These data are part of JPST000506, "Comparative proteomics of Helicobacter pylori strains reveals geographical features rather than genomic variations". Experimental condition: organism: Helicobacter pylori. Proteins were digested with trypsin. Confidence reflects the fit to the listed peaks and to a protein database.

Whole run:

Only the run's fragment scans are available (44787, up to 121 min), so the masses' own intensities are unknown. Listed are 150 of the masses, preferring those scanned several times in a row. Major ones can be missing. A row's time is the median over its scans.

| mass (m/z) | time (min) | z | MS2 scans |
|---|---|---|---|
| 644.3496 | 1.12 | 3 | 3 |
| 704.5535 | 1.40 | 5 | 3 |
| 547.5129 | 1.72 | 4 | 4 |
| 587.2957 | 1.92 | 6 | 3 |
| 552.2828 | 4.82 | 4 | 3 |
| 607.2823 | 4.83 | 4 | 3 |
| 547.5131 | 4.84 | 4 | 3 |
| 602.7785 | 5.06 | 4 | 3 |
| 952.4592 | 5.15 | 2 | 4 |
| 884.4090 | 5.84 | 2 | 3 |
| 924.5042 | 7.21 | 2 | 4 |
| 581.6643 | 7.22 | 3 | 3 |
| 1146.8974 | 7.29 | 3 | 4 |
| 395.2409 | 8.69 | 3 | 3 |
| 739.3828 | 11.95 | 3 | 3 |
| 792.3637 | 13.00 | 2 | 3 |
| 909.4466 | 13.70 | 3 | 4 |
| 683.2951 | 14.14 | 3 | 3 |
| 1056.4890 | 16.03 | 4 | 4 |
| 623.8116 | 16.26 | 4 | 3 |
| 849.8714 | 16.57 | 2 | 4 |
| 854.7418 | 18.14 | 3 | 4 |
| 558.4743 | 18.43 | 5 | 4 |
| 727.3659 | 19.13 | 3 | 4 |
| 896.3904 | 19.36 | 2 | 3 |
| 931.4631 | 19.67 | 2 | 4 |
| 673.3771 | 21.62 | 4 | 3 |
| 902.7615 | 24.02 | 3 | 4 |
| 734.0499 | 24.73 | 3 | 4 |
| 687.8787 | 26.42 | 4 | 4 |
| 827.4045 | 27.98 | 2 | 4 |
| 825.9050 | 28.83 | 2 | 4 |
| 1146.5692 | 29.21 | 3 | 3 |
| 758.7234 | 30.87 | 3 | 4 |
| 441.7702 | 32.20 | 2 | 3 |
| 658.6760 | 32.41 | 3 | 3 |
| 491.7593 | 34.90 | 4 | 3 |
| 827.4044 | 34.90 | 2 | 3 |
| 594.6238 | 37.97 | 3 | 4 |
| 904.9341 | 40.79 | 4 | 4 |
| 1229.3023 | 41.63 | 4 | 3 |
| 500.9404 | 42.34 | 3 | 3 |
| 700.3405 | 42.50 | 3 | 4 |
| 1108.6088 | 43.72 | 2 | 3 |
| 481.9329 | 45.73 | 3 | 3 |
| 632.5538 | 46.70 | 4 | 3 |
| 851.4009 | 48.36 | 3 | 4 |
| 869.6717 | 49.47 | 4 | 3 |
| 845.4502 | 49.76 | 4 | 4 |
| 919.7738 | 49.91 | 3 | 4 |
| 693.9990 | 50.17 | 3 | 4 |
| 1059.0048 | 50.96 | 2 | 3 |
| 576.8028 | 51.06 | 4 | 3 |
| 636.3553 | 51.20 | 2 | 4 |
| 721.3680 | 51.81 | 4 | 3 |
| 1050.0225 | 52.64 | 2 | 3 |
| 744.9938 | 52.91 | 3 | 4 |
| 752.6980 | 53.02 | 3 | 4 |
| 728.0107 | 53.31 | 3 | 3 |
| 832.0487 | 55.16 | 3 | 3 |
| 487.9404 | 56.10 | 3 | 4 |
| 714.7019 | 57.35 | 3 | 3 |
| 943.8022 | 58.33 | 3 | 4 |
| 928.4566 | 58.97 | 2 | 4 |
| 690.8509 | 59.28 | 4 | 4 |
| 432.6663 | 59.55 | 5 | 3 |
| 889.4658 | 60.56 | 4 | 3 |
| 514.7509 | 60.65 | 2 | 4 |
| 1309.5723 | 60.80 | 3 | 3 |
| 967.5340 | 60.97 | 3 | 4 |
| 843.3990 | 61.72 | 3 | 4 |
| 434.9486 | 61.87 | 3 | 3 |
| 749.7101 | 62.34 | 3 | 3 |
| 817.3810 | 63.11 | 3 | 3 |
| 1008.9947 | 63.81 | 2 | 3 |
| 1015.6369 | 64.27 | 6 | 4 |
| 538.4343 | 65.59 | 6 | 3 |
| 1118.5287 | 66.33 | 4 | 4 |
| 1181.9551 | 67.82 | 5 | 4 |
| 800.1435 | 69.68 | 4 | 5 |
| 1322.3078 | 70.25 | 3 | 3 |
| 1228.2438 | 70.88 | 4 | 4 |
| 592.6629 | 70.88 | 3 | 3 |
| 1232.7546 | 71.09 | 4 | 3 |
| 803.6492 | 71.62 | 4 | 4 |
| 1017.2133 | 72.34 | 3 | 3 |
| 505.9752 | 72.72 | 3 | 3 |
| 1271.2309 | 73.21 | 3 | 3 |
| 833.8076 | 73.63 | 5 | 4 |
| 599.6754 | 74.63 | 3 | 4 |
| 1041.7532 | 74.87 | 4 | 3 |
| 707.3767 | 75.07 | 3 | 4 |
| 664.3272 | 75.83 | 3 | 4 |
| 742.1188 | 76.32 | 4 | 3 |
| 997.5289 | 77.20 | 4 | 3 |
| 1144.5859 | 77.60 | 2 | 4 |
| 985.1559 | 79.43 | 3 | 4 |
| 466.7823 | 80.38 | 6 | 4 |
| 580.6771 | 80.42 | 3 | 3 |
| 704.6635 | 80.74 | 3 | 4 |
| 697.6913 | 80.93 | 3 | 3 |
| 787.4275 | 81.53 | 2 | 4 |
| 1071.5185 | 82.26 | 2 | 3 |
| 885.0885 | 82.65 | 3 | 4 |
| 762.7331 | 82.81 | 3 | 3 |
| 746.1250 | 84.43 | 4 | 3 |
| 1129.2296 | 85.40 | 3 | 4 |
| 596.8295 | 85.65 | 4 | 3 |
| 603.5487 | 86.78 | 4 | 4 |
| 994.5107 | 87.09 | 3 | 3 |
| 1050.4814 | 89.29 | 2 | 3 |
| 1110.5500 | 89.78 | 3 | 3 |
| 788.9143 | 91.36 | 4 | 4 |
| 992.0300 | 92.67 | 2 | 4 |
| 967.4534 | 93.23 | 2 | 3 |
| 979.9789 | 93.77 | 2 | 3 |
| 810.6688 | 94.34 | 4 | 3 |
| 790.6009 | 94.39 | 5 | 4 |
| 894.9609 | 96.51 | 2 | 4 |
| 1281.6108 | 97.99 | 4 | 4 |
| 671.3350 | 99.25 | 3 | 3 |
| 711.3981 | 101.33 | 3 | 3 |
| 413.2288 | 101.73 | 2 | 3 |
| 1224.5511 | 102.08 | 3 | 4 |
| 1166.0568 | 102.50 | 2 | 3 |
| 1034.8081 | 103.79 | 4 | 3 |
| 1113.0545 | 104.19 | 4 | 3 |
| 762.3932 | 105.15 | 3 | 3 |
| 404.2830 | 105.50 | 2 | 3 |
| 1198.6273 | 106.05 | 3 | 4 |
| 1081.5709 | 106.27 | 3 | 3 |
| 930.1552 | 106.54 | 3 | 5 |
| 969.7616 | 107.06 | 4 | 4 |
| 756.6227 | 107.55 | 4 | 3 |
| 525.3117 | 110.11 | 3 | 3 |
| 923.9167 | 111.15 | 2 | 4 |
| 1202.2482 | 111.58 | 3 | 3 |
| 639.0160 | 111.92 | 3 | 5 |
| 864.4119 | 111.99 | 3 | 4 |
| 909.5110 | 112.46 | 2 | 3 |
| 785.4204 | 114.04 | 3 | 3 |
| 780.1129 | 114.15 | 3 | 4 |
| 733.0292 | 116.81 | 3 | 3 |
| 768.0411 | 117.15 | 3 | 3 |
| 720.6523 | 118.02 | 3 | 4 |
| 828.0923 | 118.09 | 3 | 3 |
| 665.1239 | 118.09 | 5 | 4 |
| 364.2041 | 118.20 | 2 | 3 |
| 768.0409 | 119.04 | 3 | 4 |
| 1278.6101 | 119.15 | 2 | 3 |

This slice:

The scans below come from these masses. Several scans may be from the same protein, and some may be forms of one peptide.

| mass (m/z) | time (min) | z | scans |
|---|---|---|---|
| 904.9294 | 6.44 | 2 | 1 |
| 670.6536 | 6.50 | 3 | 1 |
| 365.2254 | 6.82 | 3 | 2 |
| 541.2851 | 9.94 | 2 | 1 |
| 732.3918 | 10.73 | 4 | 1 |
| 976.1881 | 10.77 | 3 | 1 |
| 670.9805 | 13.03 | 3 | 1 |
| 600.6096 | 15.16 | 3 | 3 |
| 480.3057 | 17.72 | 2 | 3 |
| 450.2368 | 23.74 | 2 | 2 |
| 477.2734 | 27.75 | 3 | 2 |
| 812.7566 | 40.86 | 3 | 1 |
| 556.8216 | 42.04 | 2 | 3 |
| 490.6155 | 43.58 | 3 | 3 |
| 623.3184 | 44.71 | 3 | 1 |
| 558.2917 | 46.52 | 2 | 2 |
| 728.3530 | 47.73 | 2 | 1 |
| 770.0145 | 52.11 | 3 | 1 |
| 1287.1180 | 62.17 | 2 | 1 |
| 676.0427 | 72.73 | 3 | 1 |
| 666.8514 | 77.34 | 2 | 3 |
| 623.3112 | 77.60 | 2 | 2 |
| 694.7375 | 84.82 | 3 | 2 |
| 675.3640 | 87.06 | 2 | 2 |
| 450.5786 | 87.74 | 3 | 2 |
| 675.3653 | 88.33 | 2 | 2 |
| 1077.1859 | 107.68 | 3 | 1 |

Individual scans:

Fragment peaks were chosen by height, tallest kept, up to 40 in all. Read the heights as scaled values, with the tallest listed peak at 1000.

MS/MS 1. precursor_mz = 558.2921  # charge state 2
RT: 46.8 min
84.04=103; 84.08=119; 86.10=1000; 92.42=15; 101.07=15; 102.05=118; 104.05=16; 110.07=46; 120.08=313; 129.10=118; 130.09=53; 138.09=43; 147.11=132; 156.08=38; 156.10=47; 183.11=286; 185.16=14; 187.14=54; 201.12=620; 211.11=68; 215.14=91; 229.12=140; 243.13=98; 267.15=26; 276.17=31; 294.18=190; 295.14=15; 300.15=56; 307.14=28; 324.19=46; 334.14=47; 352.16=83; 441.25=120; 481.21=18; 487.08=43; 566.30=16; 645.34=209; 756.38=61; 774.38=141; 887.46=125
What each peak is: 147.11 = y1, 294.18 = y2, 441.25 = y3, 645.34 = y5, 774.38 = y6, 887.46 = y7, 229.12 = b2, 129.10 = y1-H2O, 130.09 = y1-NH3, 276.17 = y2-H2O, 756.38 = y6-H2O, 211.11 = b2-H2O, 324.19 = b3-H2O, 102.05 = a1, 201.12 = a2, 215.14 = internal-LE-CO, 243.13 = internal-LE, 267.15 = internal-FF-CO, 295.14 = internal-FF, 300.15 = internal-LEG, 334.14 = internal-EGF, 352.16 = internal-GFF, 481.21 = internal-EGFF, 84.04 = E-H2O immonium, 84.08 = K-NH3 immonium, 86.10 = L/I immonium, 120.08 = F immonium
First choice: EVLEGFFFK (prob. 99%)

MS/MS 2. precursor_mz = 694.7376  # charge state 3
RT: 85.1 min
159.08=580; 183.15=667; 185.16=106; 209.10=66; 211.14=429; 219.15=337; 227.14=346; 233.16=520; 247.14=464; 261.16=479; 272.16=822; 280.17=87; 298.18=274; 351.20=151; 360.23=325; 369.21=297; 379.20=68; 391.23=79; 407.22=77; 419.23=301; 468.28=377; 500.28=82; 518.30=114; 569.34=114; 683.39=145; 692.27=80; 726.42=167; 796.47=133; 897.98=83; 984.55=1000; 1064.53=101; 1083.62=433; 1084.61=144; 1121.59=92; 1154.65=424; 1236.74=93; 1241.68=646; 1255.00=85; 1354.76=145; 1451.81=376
What each peak is: 468.28 = y4, 569.34 = y5, 683.39 = y6, 796.47 = y7, 984.55 = y9, 1083.62 = y10, 1154.65 = y11, 1241.68 = y12, 1354.76 = y13, 1451.81 = y14, 726.42 = y14 2+, 159.08 = b2, 272.16 = b3, 419.23 = b4, 518.30 = b5, 500.28 = b5-H2O, 391.23 = a4, 183.15 = internal-LP-CO, 209.10 = internal-HA, 211.14 = internal-LP, 219.15 = internal-FV-CO, 233.16 = internal-LF-CO, 247.14 = internal-FV, 261.16 = internal-LF, 280.17 = internal-PLS-H2O, 298.18 = internal-PLS, 360.23 = internal-LFV, 369.21 = internal-PLSA, 1084.61 = y10 13C
First choice: SALFVLPLSAVSTLNTHALK (prob. 99%)

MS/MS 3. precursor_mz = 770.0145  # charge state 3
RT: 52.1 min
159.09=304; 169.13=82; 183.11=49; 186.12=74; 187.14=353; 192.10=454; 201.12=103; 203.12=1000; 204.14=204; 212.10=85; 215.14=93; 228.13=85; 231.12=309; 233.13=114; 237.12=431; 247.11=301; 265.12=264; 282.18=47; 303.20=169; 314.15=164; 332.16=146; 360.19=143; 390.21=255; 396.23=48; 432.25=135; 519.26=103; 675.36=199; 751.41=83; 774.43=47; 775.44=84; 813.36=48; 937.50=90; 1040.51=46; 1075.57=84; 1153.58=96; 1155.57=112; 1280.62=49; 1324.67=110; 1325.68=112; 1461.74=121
What each peak is: 390.21 = y3, 519.26 = y4, 813.36 = y6, 231.12 = b2, 332.16 = b3, 314.15 = b3-H2O, 203.12 = a2, 159.09 = W immonium
First choice: MVTLGEDTSRFEEMYEGWK (prob. 90%)

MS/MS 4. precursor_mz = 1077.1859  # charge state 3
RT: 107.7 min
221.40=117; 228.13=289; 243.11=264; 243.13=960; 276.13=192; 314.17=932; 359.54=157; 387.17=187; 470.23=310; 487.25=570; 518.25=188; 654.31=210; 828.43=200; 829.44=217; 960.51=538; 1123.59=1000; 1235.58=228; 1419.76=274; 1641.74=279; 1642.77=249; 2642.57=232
What each peak is: 1642.77 = y14, 1235.58 = y21 2+, 243.13 = b2, 314.17 = b3, 518.25 = b5, 470.23 = y4-H2O, 276.13 = internal-AFG
First choice: LEAFGLEPYLGFLHPHLTSDFENNPDEK (prob. 60%); none of these (prob. 40%)

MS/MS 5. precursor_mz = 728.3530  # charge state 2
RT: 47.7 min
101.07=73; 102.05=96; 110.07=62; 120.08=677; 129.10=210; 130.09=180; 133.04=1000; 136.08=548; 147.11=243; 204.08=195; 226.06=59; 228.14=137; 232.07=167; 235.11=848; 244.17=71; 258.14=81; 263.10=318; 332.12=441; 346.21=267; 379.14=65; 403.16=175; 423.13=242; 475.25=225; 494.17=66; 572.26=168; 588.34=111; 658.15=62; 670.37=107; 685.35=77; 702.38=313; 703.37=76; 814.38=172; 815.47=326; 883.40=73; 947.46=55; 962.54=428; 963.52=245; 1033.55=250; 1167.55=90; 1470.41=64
What each peak is: 147.11 = y1, 346.21 = y3, 475.25 = y4, 588.34 = y5, 702.38 = y6, 815.47 = y7, 962.54 = y8, 263.10 = b2, 423.13 = b3, 494.17 = b4, 129.10 = y1-H2O, 130.09 = y1-NH3, 258.14 = y2-NH3, 685.35 = y6-NH3, 235.11 = a2, 204.08 = internal-C[Carbamidomethyl]A-CO, 228.14 = internal-LN, 232.07 = internal-C[Carbamidomethyl]A, 379.14 = internal-FC[Carbamidomethyl]A, 101.07 = Q immonium, 102.05 = E immonium, 120.08 = F immonium, 133.04 = C(cam) immonium, 963.52 = y8 13C
First choice: DFC[Carbamidomethyl]AFLNLEAQK (prob. 99%)

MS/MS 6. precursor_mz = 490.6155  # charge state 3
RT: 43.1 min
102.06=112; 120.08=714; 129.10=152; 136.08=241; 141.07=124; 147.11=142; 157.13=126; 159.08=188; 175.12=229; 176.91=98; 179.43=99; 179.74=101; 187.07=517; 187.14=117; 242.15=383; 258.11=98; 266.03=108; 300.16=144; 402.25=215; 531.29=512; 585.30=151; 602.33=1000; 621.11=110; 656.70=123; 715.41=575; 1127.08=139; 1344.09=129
What each peak is: 175.12 = y1, 402.25 = y3, 531.29 = y4, 602.33 = y5, 715.41 = y6, 187.07 = b2, 300.16 = b3, 585.30 = y5-NH3, 159.08 = a2, 242.15 = internal-LQ, 102.06 = E immonium
First choice: GELQITILAENLR (prob. 99%)

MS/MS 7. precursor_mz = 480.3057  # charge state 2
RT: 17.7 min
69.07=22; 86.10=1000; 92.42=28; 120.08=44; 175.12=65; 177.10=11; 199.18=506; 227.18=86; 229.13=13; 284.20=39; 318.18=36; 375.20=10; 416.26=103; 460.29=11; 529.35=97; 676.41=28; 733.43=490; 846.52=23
What each peak is: 175.12 = y1, 416.26 = y4, 529.35 = y5, 676.41 = y6, 733.43 = y7, 846.52 = y8, 227.18 = b2, 284.20 = b3, 229.13 = y2-NH3, 199.18 = a2, 318.18 = internal-IGF, 375.20 = internal-GFLG, 86.10 = L/I immonium, 120.08 = F immonium
First choice: LIGFLGLAR (prob. 99%)

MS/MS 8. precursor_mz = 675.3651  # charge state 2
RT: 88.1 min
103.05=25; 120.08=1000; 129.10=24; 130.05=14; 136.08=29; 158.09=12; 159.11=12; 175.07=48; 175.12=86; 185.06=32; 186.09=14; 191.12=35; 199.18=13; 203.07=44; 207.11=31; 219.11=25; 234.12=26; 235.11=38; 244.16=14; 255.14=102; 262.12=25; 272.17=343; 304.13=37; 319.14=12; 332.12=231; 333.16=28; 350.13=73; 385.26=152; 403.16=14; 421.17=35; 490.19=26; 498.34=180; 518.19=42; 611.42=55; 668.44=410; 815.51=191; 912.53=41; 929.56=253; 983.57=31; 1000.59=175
What each peak is: 175.12 = y1, 272.17 = y2, 385.26 = y3, 498.34 = y4, 611.42 = y5, 668.44 = y6, 815.51 = y7, 929.56 = y8, 1000.59 = y9, 203.07 = b2, 350.13 = b3, 421.17 = b4, 158.09 = y1-NH3, 255.14 = y2-NH3, 912.53 = y8-NH3, 983.57 = y9-NH3, 185.06 = b2-H2O, 332.12 = b3-H2O, 403.16 = b4-H2O, 518.19 = b5-NH3, 175.07 = a2, 186.09 = internal-AN, 191.12 = internal-FA-CO, 207.11 = internal-SF-CO, 219.11 = internal-FA, 234.12 = internal-NF-CO, 235.11 = internal-SF, 262.12 = internal-NF, 319.14 = internal-NFG, 333.16 = internal-FAN, 120.08 = F immonium
First choice: DSFANFGILLPR (prob. 99%)

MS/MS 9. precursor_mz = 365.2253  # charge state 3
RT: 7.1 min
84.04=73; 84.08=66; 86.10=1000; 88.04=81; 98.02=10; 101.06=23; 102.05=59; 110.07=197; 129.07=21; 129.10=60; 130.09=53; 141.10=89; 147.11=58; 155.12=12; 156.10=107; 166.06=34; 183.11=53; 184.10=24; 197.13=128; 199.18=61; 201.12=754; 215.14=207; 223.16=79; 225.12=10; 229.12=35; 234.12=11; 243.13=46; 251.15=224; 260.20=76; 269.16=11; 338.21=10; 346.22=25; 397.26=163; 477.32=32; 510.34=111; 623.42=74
What each peak is: 147.11 = y1, 260.20 = y2, 397.26 = y3, 510.34 = y4, 623.42 = y5, 229.12 = b2, 129.10 = y1-H2O, 130.09 = y1-NH3, 88.04 = a1, 201.12 = a2, 215.14 = internal-IE-CO, 223.16 = internal-IH-CO, 225.12 = internal-IE-H2O, 243.13 = internal-IE, 251.15 = internal-IH, 477.32 = internal-LLIH, 84.04 = E-H2O immonium, 84.08 = K-NH3 immonium, 86.10 = L/I immonium, 102.05 = E immonium, 110.07 = H immonium
First choice: DIELLIHLK (prob. 99%)

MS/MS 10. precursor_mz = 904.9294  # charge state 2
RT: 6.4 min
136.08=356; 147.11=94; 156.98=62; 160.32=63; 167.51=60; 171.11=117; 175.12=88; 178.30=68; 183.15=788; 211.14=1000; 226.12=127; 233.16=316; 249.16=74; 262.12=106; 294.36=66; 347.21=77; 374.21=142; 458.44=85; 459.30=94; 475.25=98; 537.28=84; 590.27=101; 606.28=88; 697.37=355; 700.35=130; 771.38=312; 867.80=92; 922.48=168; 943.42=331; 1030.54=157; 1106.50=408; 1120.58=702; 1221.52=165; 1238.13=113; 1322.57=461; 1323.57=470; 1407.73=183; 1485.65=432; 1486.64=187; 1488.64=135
What each peak is: 175.12 = y1, 771.38 = y6, 943.42 = y8, 1106.50 = y9, 1221.52 = y10, 1322.57 = y11, 1485.65 = y12, 211.14 = b2, 606.28 = y5-H2O, 183.15 = a2, 374.21 = internal-PLY, 136.08 = Y immonium, 1323.57 = y11 13C, 1486.64 = y12 13C
First choice: IPLYTDYGDFYTNAR (prob. 99%)

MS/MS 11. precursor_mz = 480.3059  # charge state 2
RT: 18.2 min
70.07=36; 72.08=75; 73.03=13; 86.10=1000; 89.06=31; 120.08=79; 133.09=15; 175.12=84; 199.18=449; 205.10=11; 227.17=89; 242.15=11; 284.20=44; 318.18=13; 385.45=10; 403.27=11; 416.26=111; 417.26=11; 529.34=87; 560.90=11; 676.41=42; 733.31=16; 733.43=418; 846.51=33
Same precursor as scan 7. The peaks in common include that scan's b2, b3, y1, y4, y5, y6, y7 and y8.
What each peak is: 175.12 = y1, 416.26 = y4, 529.34 = y5, 676.41 = y6, 733.43 = y7, 846.51 = y8, 227.17 = b2, 284.20 = b3, 199.18 = a2, 205.10 = internal-GF, 242.15 = internal-GLA, 318.18 = internal-IGF, 86.10 = L/I immonium, 120.08 = F immonium, 417.26 = y4 13C
First choice: LIGFLGLAR (prob. 99%)

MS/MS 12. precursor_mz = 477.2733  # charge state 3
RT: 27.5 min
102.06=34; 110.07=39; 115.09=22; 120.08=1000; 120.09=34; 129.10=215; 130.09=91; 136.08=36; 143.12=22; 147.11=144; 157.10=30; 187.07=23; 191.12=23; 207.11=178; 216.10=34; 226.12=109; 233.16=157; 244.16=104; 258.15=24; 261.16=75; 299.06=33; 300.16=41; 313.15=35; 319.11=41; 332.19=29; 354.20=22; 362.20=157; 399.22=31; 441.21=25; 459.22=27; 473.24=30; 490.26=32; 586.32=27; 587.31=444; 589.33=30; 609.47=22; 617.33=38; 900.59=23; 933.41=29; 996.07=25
What each peak is: 147.11 = y1, 362.20 = y3, 490.26 = y4, 587.31 = y5, 157.10 = b2, 399.22 = b4, 617.33 = b6, 130.09 = y1-NH3, 473.24 = y4-NH3, 129.10 = a2, 258.15 = a3, 589.33 = a6, 187.07 = internal-GE, 216.10 = internal-QS, 226.12 = internal-PQ, 233.16 = internal-LF-CO, 261.16 = internal-LF, 300.16 = internal-GEL, 313.15 = internal-PQS, 332.19 = internal-LFA, 441.21 = internal-PQSQ, 102.06 = E immonium, 120.08 = F immonium
First choice: VGELFALIPQSQK (prob. 99%)

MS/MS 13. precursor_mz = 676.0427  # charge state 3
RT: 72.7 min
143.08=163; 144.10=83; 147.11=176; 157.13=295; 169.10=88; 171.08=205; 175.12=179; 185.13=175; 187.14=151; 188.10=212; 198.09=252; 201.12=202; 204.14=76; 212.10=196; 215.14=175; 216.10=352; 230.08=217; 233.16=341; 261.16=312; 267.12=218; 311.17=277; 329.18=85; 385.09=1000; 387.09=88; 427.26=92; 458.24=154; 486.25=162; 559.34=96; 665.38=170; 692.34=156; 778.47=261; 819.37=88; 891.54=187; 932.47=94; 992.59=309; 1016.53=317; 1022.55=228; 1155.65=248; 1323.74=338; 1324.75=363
What each peak is: 175.12 = y1, 665.38 = y5, 778.47 = y6, 891.54 = y7, 992.59 = y8, 1155.65 = y9, 1323.74 = y11, 216.10 = b2, 329.18 = b3, 198.09 = b2-H2O, 311.17 = b3-H2O, 458.24 = b4-H2O, 1016.53 = b9-H2O, 188.10 = a2, 1324.75 = y11 13C
First choice: NTIFLNPAYTILFQSKR (prob. 99%)

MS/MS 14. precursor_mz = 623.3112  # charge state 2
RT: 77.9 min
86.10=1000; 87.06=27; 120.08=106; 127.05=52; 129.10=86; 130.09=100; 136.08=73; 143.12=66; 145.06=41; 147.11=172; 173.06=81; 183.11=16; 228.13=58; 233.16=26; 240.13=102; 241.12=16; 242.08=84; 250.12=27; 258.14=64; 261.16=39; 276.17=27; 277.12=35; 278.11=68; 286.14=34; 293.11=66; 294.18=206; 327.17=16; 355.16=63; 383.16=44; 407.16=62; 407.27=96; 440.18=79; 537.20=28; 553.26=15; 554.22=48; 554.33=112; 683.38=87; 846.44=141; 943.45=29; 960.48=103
What each peak is: 147.11 = y1, 294.18 = y2, 407.27 = y3, 554.33 = y4, 683.38 = y5, 846.44 = y6, 960.48 = y7, 173.06 = b2, 286.14 = b3, 129.10 = y1-H2O, 130.09 = y1-NH3, 276.17 = y2-H2O, 943.45 = y7-NH3, 383.16 = b4-NH3, 145.06 = a2, 258.14 = a3, 228.13 = internal-LN, 233.16 = internal-FL-CO, 250.12 = internal-NY-CO, 261.16 = internal-FL, 277.12 = internal-EF, 278.11 = internal-NY, 293.11 = internal-YE, 407.16 = internal-NYE, 440.18 = internal-YEF, 553.26 = internal-YEFL, 554.22 = internal-NYEF, 86.10 = L/I immonium, 87.06 = N immonium, 120.08 = F immonium, 136.08 = Y immonium
First choice: N[Deamidated]GLNYEFLFK (prob. 98%)

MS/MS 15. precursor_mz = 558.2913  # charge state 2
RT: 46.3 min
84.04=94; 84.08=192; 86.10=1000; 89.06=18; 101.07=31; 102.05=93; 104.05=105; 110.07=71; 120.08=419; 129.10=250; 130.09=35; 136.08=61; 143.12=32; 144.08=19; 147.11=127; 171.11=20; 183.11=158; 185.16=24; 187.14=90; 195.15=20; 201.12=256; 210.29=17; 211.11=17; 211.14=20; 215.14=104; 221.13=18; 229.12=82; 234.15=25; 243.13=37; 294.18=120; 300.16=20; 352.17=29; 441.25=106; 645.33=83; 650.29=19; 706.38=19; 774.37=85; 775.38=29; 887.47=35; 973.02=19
Same precursor as scan 1. Shared peaks include scan 1's b2, y1, y2, y3, y5 and y7.
What each peak is: 147.11 = y1, 294.18 = y2, 441.25 = y3, 645.33 = y5, 887.47 = y7, 229.12 = b2, 129.10 = y1-H2O, 130.09 = y1-NH3, 211.11 = b2-H2O, 102.05 = a1, 201.12 = a2, 215.14 = internal-LE-CO, 243.13 = internal-LE, 300.16 = internal-LEG, 352.17 = internal-GFF, 84.04 = E-H2O immonium, 84.08 = K-NH3 immonium, 86.10 = L/I immonium, 120.08 = F immonium
First choice: EVLEGFFFK (prob. 99%)

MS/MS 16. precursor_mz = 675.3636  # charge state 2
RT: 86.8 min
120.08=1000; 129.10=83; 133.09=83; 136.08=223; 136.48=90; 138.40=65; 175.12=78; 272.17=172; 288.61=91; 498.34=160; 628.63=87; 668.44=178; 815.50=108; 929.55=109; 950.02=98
Same precursor as scan 8. The peaks in common include that scan's y1, y2, y4, y6, y7 and y8.
What each peak is: 175.12 = y1, 272.17 = y2, 498.34 = y4, 668.44 = y6, 815.50 = y7, 929.55 = y8, 120.08 = F immonium
First choice: DSFANFGILLPR (prob. 99%)

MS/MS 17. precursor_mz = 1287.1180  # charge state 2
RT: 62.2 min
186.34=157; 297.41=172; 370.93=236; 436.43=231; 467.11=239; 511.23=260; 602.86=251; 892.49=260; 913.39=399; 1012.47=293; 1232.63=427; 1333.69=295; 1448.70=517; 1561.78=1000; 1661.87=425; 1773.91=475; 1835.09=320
What each peak is: 892.49 = y8, 1232.63 = y11, 1333.69 = y12, 1448.70 = y13, 1561.78 = y14, 1773.91 = y16, 913.39 = b7, 1012.47 = b8, 511.23 = internal-PFEH
First choice: C[Carbamidomethyl]EPFEHLVIDTPQDFSGAIIER (prob. 90%)

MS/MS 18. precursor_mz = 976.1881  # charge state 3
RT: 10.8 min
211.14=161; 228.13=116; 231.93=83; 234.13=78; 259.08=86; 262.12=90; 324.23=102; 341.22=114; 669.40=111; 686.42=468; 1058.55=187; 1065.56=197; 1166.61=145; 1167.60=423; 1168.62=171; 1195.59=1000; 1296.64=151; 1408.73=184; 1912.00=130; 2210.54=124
What each peak is: 686.42 = y6, 1065.56 = y9, 1166.61 = y10, 1408.73 = y12, 1058.55 = b8, 1195.59 = b9, 669.40 = y6-NH3, 1167.60 = a9, 211.14 = internal-PL, 324.23 = internal-PLL, 1168.62 = a9 13C
First choice: LLWDRYPNHPLLLETSYEPLSNKK (prob. 90%)

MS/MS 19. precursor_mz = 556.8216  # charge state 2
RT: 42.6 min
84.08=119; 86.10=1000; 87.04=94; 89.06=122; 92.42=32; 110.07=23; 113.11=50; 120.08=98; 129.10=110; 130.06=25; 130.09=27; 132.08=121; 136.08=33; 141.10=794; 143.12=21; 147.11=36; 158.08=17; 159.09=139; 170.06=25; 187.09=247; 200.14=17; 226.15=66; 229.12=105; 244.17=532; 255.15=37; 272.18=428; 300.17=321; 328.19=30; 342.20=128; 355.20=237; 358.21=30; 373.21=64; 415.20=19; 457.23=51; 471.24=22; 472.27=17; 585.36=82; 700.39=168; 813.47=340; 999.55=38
What each peak is: 147.11 = y1, 244.17 = y2, 373.21 = y3, 585.36 = y5, 700.39 = y6, 813.47 = y7, 999.55 = y8, 300.17 = b2, 129.10 = y1-H2O, 130.09 = y1-NH3, 226.15 = y2-H2O, 355.20 = y3-H2O, 272.18 = a2, 229.12 = internal-LD, 328.19 = internal-DLV, 342.20 = internal-LDL, 415.20 = internal-WLD, 457.23 = internal-DLVE, 84.08 = K-NH3 immonium, 86.10 = L/I immonium, 159.09 = W immonium
First choice: LWLDLVEPK (prob. 99%)

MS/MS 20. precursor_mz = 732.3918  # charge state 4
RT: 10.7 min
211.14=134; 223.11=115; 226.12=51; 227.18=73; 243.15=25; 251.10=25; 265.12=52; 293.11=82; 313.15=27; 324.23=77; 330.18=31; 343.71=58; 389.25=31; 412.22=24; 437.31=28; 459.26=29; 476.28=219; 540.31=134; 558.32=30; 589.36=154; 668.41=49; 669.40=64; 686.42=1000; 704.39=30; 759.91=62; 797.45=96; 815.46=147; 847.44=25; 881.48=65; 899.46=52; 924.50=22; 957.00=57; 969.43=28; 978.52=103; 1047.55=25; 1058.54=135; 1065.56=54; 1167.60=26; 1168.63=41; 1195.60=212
Same neutral mass as scan 18, in a different charge state and at about the same time. Shared peaks include scan 18's b8, b9, y6 and y9.
What each peak is: 389.25 = y3, 476.28 = y4, 589.36 = y5, 686.42 = y6, 343.71 = y6 2+, 815.46 = y7, 978.52 = y8, 1065.56 = y9, 227.18 = b2, 847.44 = b6, 1058.54 = b8, 1195.60 = b9, 759.91 = b12 2+, 459.26 = y4-NH3, 668.41 = y6-H2O, 669.40 = y6-NH3, 797.45 = y7-H2O, 1047.55 = y9-H2O, 1167.60 = a9, 211.14 = internal-PL, 223.11 = internal-SY-CO, 243.15 = internal-NK, 251.10 = internal-SY, 265.12 = internal-YE-CO, 293.11 = internal-YE, 324.23 = internal-PLL, 330.18 = internal-SNK, 412.22 = internal-PLSN, 437.31 = internal-PLLL, 540.31 = internal-PLSNK
First choice: LLWDRYPNHPLLLETSYEPLSNKK (prob. 99%)

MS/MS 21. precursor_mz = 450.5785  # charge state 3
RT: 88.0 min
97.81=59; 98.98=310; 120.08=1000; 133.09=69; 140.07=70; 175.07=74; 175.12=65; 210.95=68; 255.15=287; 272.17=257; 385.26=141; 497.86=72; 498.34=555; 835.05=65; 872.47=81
The same neutral mass as scan 16, at another charge. Recurring here: scan 16's y1, y2 and y4.
What each peak is: 175.12 = y1, 272.17 = y2, 385.26 = y3, 498.34 = y4, 255.15 = y2-NH3, 175.07 = a2, 120.08 = F immonium
First choice: DSFANFGILLPR (prob. 90%)

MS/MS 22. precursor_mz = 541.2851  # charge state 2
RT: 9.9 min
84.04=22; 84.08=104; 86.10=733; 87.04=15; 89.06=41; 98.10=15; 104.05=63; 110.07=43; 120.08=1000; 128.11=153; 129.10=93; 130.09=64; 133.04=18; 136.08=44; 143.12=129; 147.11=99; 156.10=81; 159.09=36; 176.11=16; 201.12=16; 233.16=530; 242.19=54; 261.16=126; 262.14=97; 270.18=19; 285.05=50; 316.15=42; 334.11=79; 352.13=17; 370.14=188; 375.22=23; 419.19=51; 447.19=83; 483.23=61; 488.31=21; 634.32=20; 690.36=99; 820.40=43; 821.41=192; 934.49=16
What each peak is: 147.11 = y1, 262.14 = y2, 375.22 = y3, 488.31 = y4, 690.36 = y6, 821.41 = y7, 934.49 = y8, 261.16 = b2, 129.10 = y1-H2O, 130.09 = y1-NH3, 233.16 = a2, 316.15 = internal-SDL, 334.11 = internal-MSD, 447.19 = internal-LMSD, 84.08 = K-NH3 immonium, 86.10 = L/I immonium, 104.05 = M immonium, 120.08 = F immonium
First choice: FLMSDLIDK (prob. 99%)

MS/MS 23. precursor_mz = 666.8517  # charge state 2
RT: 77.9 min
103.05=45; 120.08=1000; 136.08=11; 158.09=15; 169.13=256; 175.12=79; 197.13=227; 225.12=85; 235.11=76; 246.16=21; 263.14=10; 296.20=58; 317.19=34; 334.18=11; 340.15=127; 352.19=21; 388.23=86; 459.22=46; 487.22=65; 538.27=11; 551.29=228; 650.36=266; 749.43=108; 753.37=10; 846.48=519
What each peak is: 175.12 = y1, 246.16 = y2, 317.19 = y3, 388.23 = y4, 551.29 = y5, 650.36 = y6, 749.43 = y7, 846.48 = y8, 225.12 = b2, 340.15 = b3, 487.22 = b4, 158.09 = y1-NH3, 197.13 = a2, 459.22 = a4, 235.11 = internal-YA, 263.14 = internal-VY, 296.20 = internal-PVV, 334.18 = internal-VYA, 120.08 = F immonium, 136.08 = Y immonium
First choice: [Gln->pyro-Glu]-QLDFPVVYAAAR (prob. 99%)

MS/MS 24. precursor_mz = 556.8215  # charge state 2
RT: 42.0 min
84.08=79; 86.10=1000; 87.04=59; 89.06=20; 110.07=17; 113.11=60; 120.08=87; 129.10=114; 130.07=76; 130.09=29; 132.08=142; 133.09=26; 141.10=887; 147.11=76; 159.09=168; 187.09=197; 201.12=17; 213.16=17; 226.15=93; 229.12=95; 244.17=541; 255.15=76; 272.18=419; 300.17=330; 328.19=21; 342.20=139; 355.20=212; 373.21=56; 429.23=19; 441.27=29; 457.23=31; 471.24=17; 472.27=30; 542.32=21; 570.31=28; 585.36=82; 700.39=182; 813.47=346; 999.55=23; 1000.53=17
Same precursor as scan 19. Recurring here: that scan's b2, y1, y2, y3, y5, y6, y7 and y8.
What each peak is: 147.11 = y1, 244.17 = y2, 373.21 = y3, 472.27 = y4, 585.36 = y5, 700.39 = y6, 813.47 = y7, 999.55 = y8, 300.17 = b2, 129.10 = y1-H2O, 130.09 = y1-NH3, 226.15 = y2-H2O, 355.20 = y3-H2O, 272.18 = a2, 201.12 = internal-LD-CO, 213.16 = internal-LV, 229.12 = internal-LD, 328.19 = internal-DLV, 342.20 = internal-LDL, 441.27 = internal-LDLV, 457.23 = internal-DLVE, 84.08 = K-NH3 immonium, 86.10 = L/I immonium, 159.09 = W immonium
First choice: LWLDLVEPK (prob. 99%)

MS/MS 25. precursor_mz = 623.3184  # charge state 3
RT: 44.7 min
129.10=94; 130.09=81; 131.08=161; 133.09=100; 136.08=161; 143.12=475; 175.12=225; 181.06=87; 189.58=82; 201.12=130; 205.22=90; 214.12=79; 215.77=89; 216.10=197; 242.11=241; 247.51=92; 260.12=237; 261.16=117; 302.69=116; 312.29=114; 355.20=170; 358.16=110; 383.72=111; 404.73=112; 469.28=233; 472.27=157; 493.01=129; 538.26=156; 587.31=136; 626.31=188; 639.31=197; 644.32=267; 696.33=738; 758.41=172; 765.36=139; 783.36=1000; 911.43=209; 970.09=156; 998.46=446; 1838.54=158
What each peak is: 175.12 = y1, 538.26 = y4, 639.31 = y5, 696.33 = y6, 783.36 = y7, 911.43 = y8, 998.46 = y9, 260.12 = b2, 472.27 = b4, 587.31 = b5, 644.32 = b6, 765.36 = y7-H2O, 242.11 = b2-H2O, 355.20 = b3-H2O, 626.31 = b6-H2O, 131.08 = a1, 201.12 = internal-LS, 216.10 = internal-SQ
First choice: [Carbamidomethyl]-TTLVDGLLSQSGTFSER (prob. 75%); none of these (prob. 25%)

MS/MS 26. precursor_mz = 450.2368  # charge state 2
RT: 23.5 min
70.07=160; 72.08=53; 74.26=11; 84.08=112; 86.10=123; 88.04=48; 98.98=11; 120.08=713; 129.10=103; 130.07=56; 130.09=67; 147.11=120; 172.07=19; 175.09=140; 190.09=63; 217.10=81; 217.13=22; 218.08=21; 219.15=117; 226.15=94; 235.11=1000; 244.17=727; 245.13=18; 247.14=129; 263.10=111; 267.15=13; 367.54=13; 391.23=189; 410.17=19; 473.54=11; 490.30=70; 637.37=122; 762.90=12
What each peak is: 147.11 = y1, 244.17 = y2, 391.23 = y3, 490.30 = y4, 637.37 = y5, 263.10 = b2, 410.17 = b3, 129.10 = y1-H2O, 130.09 = y1-NH3, 226.15 = y2-H2O, 88.04 = a1, 235.11 = a2, 217.13 = internal-FP-CO, 219.15 = internal-FV-CO, 245.13 = internal-FP, 247.14 = internal-FV, 70.07 = P immonium, 72.08 = V immonium, 84.08 = K-NH3 immonium, 120.08 = F immonium
First choice: DFFVFPK (prob. 99%)

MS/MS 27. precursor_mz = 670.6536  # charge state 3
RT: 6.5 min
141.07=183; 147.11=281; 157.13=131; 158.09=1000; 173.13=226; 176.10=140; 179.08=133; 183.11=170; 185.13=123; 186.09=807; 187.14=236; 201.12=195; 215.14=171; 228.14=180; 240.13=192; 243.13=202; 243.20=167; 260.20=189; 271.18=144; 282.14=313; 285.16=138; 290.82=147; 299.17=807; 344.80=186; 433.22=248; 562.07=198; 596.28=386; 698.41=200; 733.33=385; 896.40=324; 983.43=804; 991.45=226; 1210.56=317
What each peak is: 433.22 = y4, 596.28 = y5, 733.33 = y6, 896.40 = y7, 983.43 = y8, 1210.56 = y10, 186.09 = b2, 299.17 = b3, 282.14 = b3-NH3, 158.09 = a2, 271.18 = a3, 157.13 = internal-AL-CO, 173.13 = internal-LS-CO, 183.11 = internal-LS-H2O, 185.13 = internal-AL, 201.12 = internal-LS, 215.14 = internal-LE-CO, 228.14 = internal-LN, 243.13 = internal-LE, 285.16 = internal-GLN
First choice: NALEAMGLNLSYHYSNGR (prob. 90%)

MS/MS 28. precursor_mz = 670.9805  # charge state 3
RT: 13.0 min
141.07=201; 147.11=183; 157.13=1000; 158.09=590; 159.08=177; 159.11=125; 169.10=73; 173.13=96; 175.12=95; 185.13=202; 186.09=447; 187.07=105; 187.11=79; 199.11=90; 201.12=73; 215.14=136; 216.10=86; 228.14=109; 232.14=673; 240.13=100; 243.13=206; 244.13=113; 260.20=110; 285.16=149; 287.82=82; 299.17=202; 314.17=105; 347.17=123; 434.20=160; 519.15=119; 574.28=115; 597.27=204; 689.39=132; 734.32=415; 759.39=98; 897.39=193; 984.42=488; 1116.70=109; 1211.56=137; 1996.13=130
Against scan 27, this peptide measures about 0.98 Da heavier. The peaks in common include scan 27's b2 and b3. Shifted by that mass: that scan's y4 to 434.20, y5 to 597.27, y6 to 734.32, y7 to 897.39, y8 to 984.42.
What each peak is: 175.12 = y1, 232.14 = y2, 347.17 = y3, 434.20 = y4, 597.27 = y5, 734.32 = y6, 897.39 = y7, 984.42 = y8, 1211.56 = y10, 186.09 = b2, 299.17 = b3, 158.09 = a2, 157.13 = internal-AL-CO, 173.13 = internal-LS-CO, 185.13 = internal-AL, 201.12 = internal-LS, 215.14 = internal-LE-CO, 228.14 = internal-LN, 243.13 = internal-LE, 285.16 = internal-GLN, 314.17 = internal-ALE
First choice: NALEAMGLNLSYHYSN[Deamidated]GR (prob. 99%)

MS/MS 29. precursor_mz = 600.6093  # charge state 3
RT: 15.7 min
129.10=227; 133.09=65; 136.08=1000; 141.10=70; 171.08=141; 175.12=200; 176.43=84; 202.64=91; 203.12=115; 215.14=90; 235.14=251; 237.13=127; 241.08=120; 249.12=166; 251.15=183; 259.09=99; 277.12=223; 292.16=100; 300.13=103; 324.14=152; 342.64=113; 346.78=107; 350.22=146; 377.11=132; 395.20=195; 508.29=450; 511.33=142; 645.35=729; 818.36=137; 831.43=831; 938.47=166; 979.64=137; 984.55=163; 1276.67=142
What each peak is: 175.12 = y1, 395.20 = y3, 508.29 = y4, 645.35 = y5, 831.43 = y6, 171.08 = a2, 237.13 = internal-VH, 241.08 = internal-EE-H2O, 249.12 = internal-FE-CO, 251.15 = internal-HI, 259.09 = internal-EE, 277.12 = internal-FE, 324.14 = internal-HW, 136.08 = Y immonium
First choice: [Gln->pyro-Glu]-QSFEEEVHWHIYGR (prob. 90%)

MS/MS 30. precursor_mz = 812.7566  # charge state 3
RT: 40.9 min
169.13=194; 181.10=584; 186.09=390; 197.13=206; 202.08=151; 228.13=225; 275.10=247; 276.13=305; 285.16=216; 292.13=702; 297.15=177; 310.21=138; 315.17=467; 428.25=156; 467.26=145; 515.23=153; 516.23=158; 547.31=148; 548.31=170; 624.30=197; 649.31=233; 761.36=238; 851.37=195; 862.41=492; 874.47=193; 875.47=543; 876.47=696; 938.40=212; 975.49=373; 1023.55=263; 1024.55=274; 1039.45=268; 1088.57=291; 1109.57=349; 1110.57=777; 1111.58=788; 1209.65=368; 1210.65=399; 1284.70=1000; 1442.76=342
What each peak is: 624.30 = y5, 761.36 = y6, 862.41 = y7, 975.49 = y8, 1088.57 = y9, 1284.70 = y11, 1442.76 = y13, 292.13 = b2, 275.10 = b2-NH3, 297.15 = internal-NSL-H2O, 310.21 = internal-PVL, 315.17 = internal-NSL, 428.25 = internal-NSLI
First choice: YQNSLIFQGTPVLITHFNTDK (prob. 90%)

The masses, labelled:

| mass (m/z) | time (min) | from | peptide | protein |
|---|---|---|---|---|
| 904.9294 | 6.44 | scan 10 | IPLYTDYGDFYTNAR | SH3 domain-containing protein (A0AAE7TRY4) |
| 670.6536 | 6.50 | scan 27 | NALEAMGLNLSYHYSNGR | arsS |
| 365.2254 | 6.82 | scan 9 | DIELLIHLK | SH3 domain-containing protein (A0AAE7TRY4) |
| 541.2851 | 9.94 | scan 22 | FLMSDLIDK | arsS |
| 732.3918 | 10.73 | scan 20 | LLWDRYPNHPLLLETSYEPLSNKK | Glutathionylspermidine synthase family protein (A0A7K1NCX4) |
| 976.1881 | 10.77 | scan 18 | LLWDRYPNHPLLLETSYEPLSNKK | Glutathionylspermidine synthase family protein (A0A7K1NCX4) |
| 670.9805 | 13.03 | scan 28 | NALEAMGLNLSYHYSN[Deamidated]GR | arsS |
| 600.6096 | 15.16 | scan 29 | [Gln->pyro-Glu]-QSFEEEVHWHIYGR | Glutathionylspermidine synthase family protein (A0A7K1NCX4) |
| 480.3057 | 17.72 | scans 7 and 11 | LIGFLGLAR | bipA |
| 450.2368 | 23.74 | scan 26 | DFFVFPK | SH3 domain-containing protein (A0AAE7TRY4) |
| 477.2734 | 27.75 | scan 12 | VGELFALIPQSQK | SH3 domain-containing protein (A0AAE7TRY4) |
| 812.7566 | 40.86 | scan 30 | YQNSLIFQGTPVLITHFNTDK | SH3 domain-containing protein (A0AAE7TRY4) |
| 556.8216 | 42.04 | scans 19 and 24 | LWLDLVEPK | obg |
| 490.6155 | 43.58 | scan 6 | GELQITILAENLR | bipA |
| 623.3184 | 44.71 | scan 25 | [Carbamidomethyl]-TTLVDGLLSQSGTFSER (uncertain) | bipA, if the peptide is right |
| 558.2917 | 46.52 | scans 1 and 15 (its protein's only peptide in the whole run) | EVLEGFFFK | Heme chaperone HemW (Q9ZK00) (rests on one peptide) |
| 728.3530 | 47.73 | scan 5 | DFC[Carbamidomethyl]AFLNLEAQK | obg |
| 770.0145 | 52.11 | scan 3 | MVTLGEDTSRFEEMYEGWK | Glutathionylspermidine synthase family protein (A0A7K1NCX4) |
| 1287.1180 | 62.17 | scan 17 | C[Carbamidomethyl]EPFEHLVIDTPQDFSGAIIER | bipA |
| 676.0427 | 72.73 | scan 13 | NTIFLNPAYTILFQSKR | Glutathionylspermidine synthase family protein (A0A7K1NCX4) |
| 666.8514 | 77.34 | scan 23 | [Gln->pyro-Glu]-QLDFPVVYAAAR | bipA |
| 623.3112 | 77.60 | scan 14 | N[Deamidated]GLNYEFLFK | Glutathionylspermidine synthase family protein (A0A7K1NCX4) |
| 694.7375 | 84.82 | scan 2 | SALFVLPLSAVSTLNTHALK | a variant or close relative of obg |
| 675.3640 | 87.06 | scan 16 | DSFANFGILLPR | SH3 domain-containing protein (A0AAE7TRY4) |
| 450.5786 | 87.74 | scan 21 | DSFANFGILLPR | SH3 domain-containing protein (A0AAE7TRY4) |
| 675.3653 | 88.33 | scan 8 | DSFANFGILLPR | SH3 domain-containing protein (A0AAE7TRY4) |
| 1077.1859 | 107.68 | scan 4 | LEAFGLEPYLGFLHPHLTSDFENNPDEK (uncertain) | a variant or close relative of obg, if the peptide is right |

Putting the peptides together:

- Scans 2, 5, 19 and 24: 3 peptides of GTPase Obg (obg, Q9ZMD3) or of its close relatives. Scan 4 may belong here too.
- Scans 3, 13, 14, 18, 20 and 29: 5 peptides of Glutathionylspermidine synthase family protein (F7218_00660, A0A7K1NCX4). These scans cover residues 85-98, 159-177, 226-235, 261-277 and 281-304 of its 390 residues.
- Scans 6, 7, 11, 17 and 23: 4 peptides of Large ribosomal subunit assembly factor BipA (bipA, O25225). These scans cover residues 156-167, 253-261, 360-372 and 395-416 of its 599 residues. Scan 25 may belong here too.
- Scans 8, 9, 10, 12, 16, 21, 26 and 30: 6 peptides of SH3 domain-containing protein (HG562_00415, A0AAE7TRY4). These scans cover residues 154-174, 200-208, 218-245, 279-285 and 321-332 of its 457 residues.
- Scans 22, 27 and 28: 2 peptides of Sensor histidine kinase ArsS (arsS, O24972). These scans cover residues 271-279 and 380-397 of its 427 residues.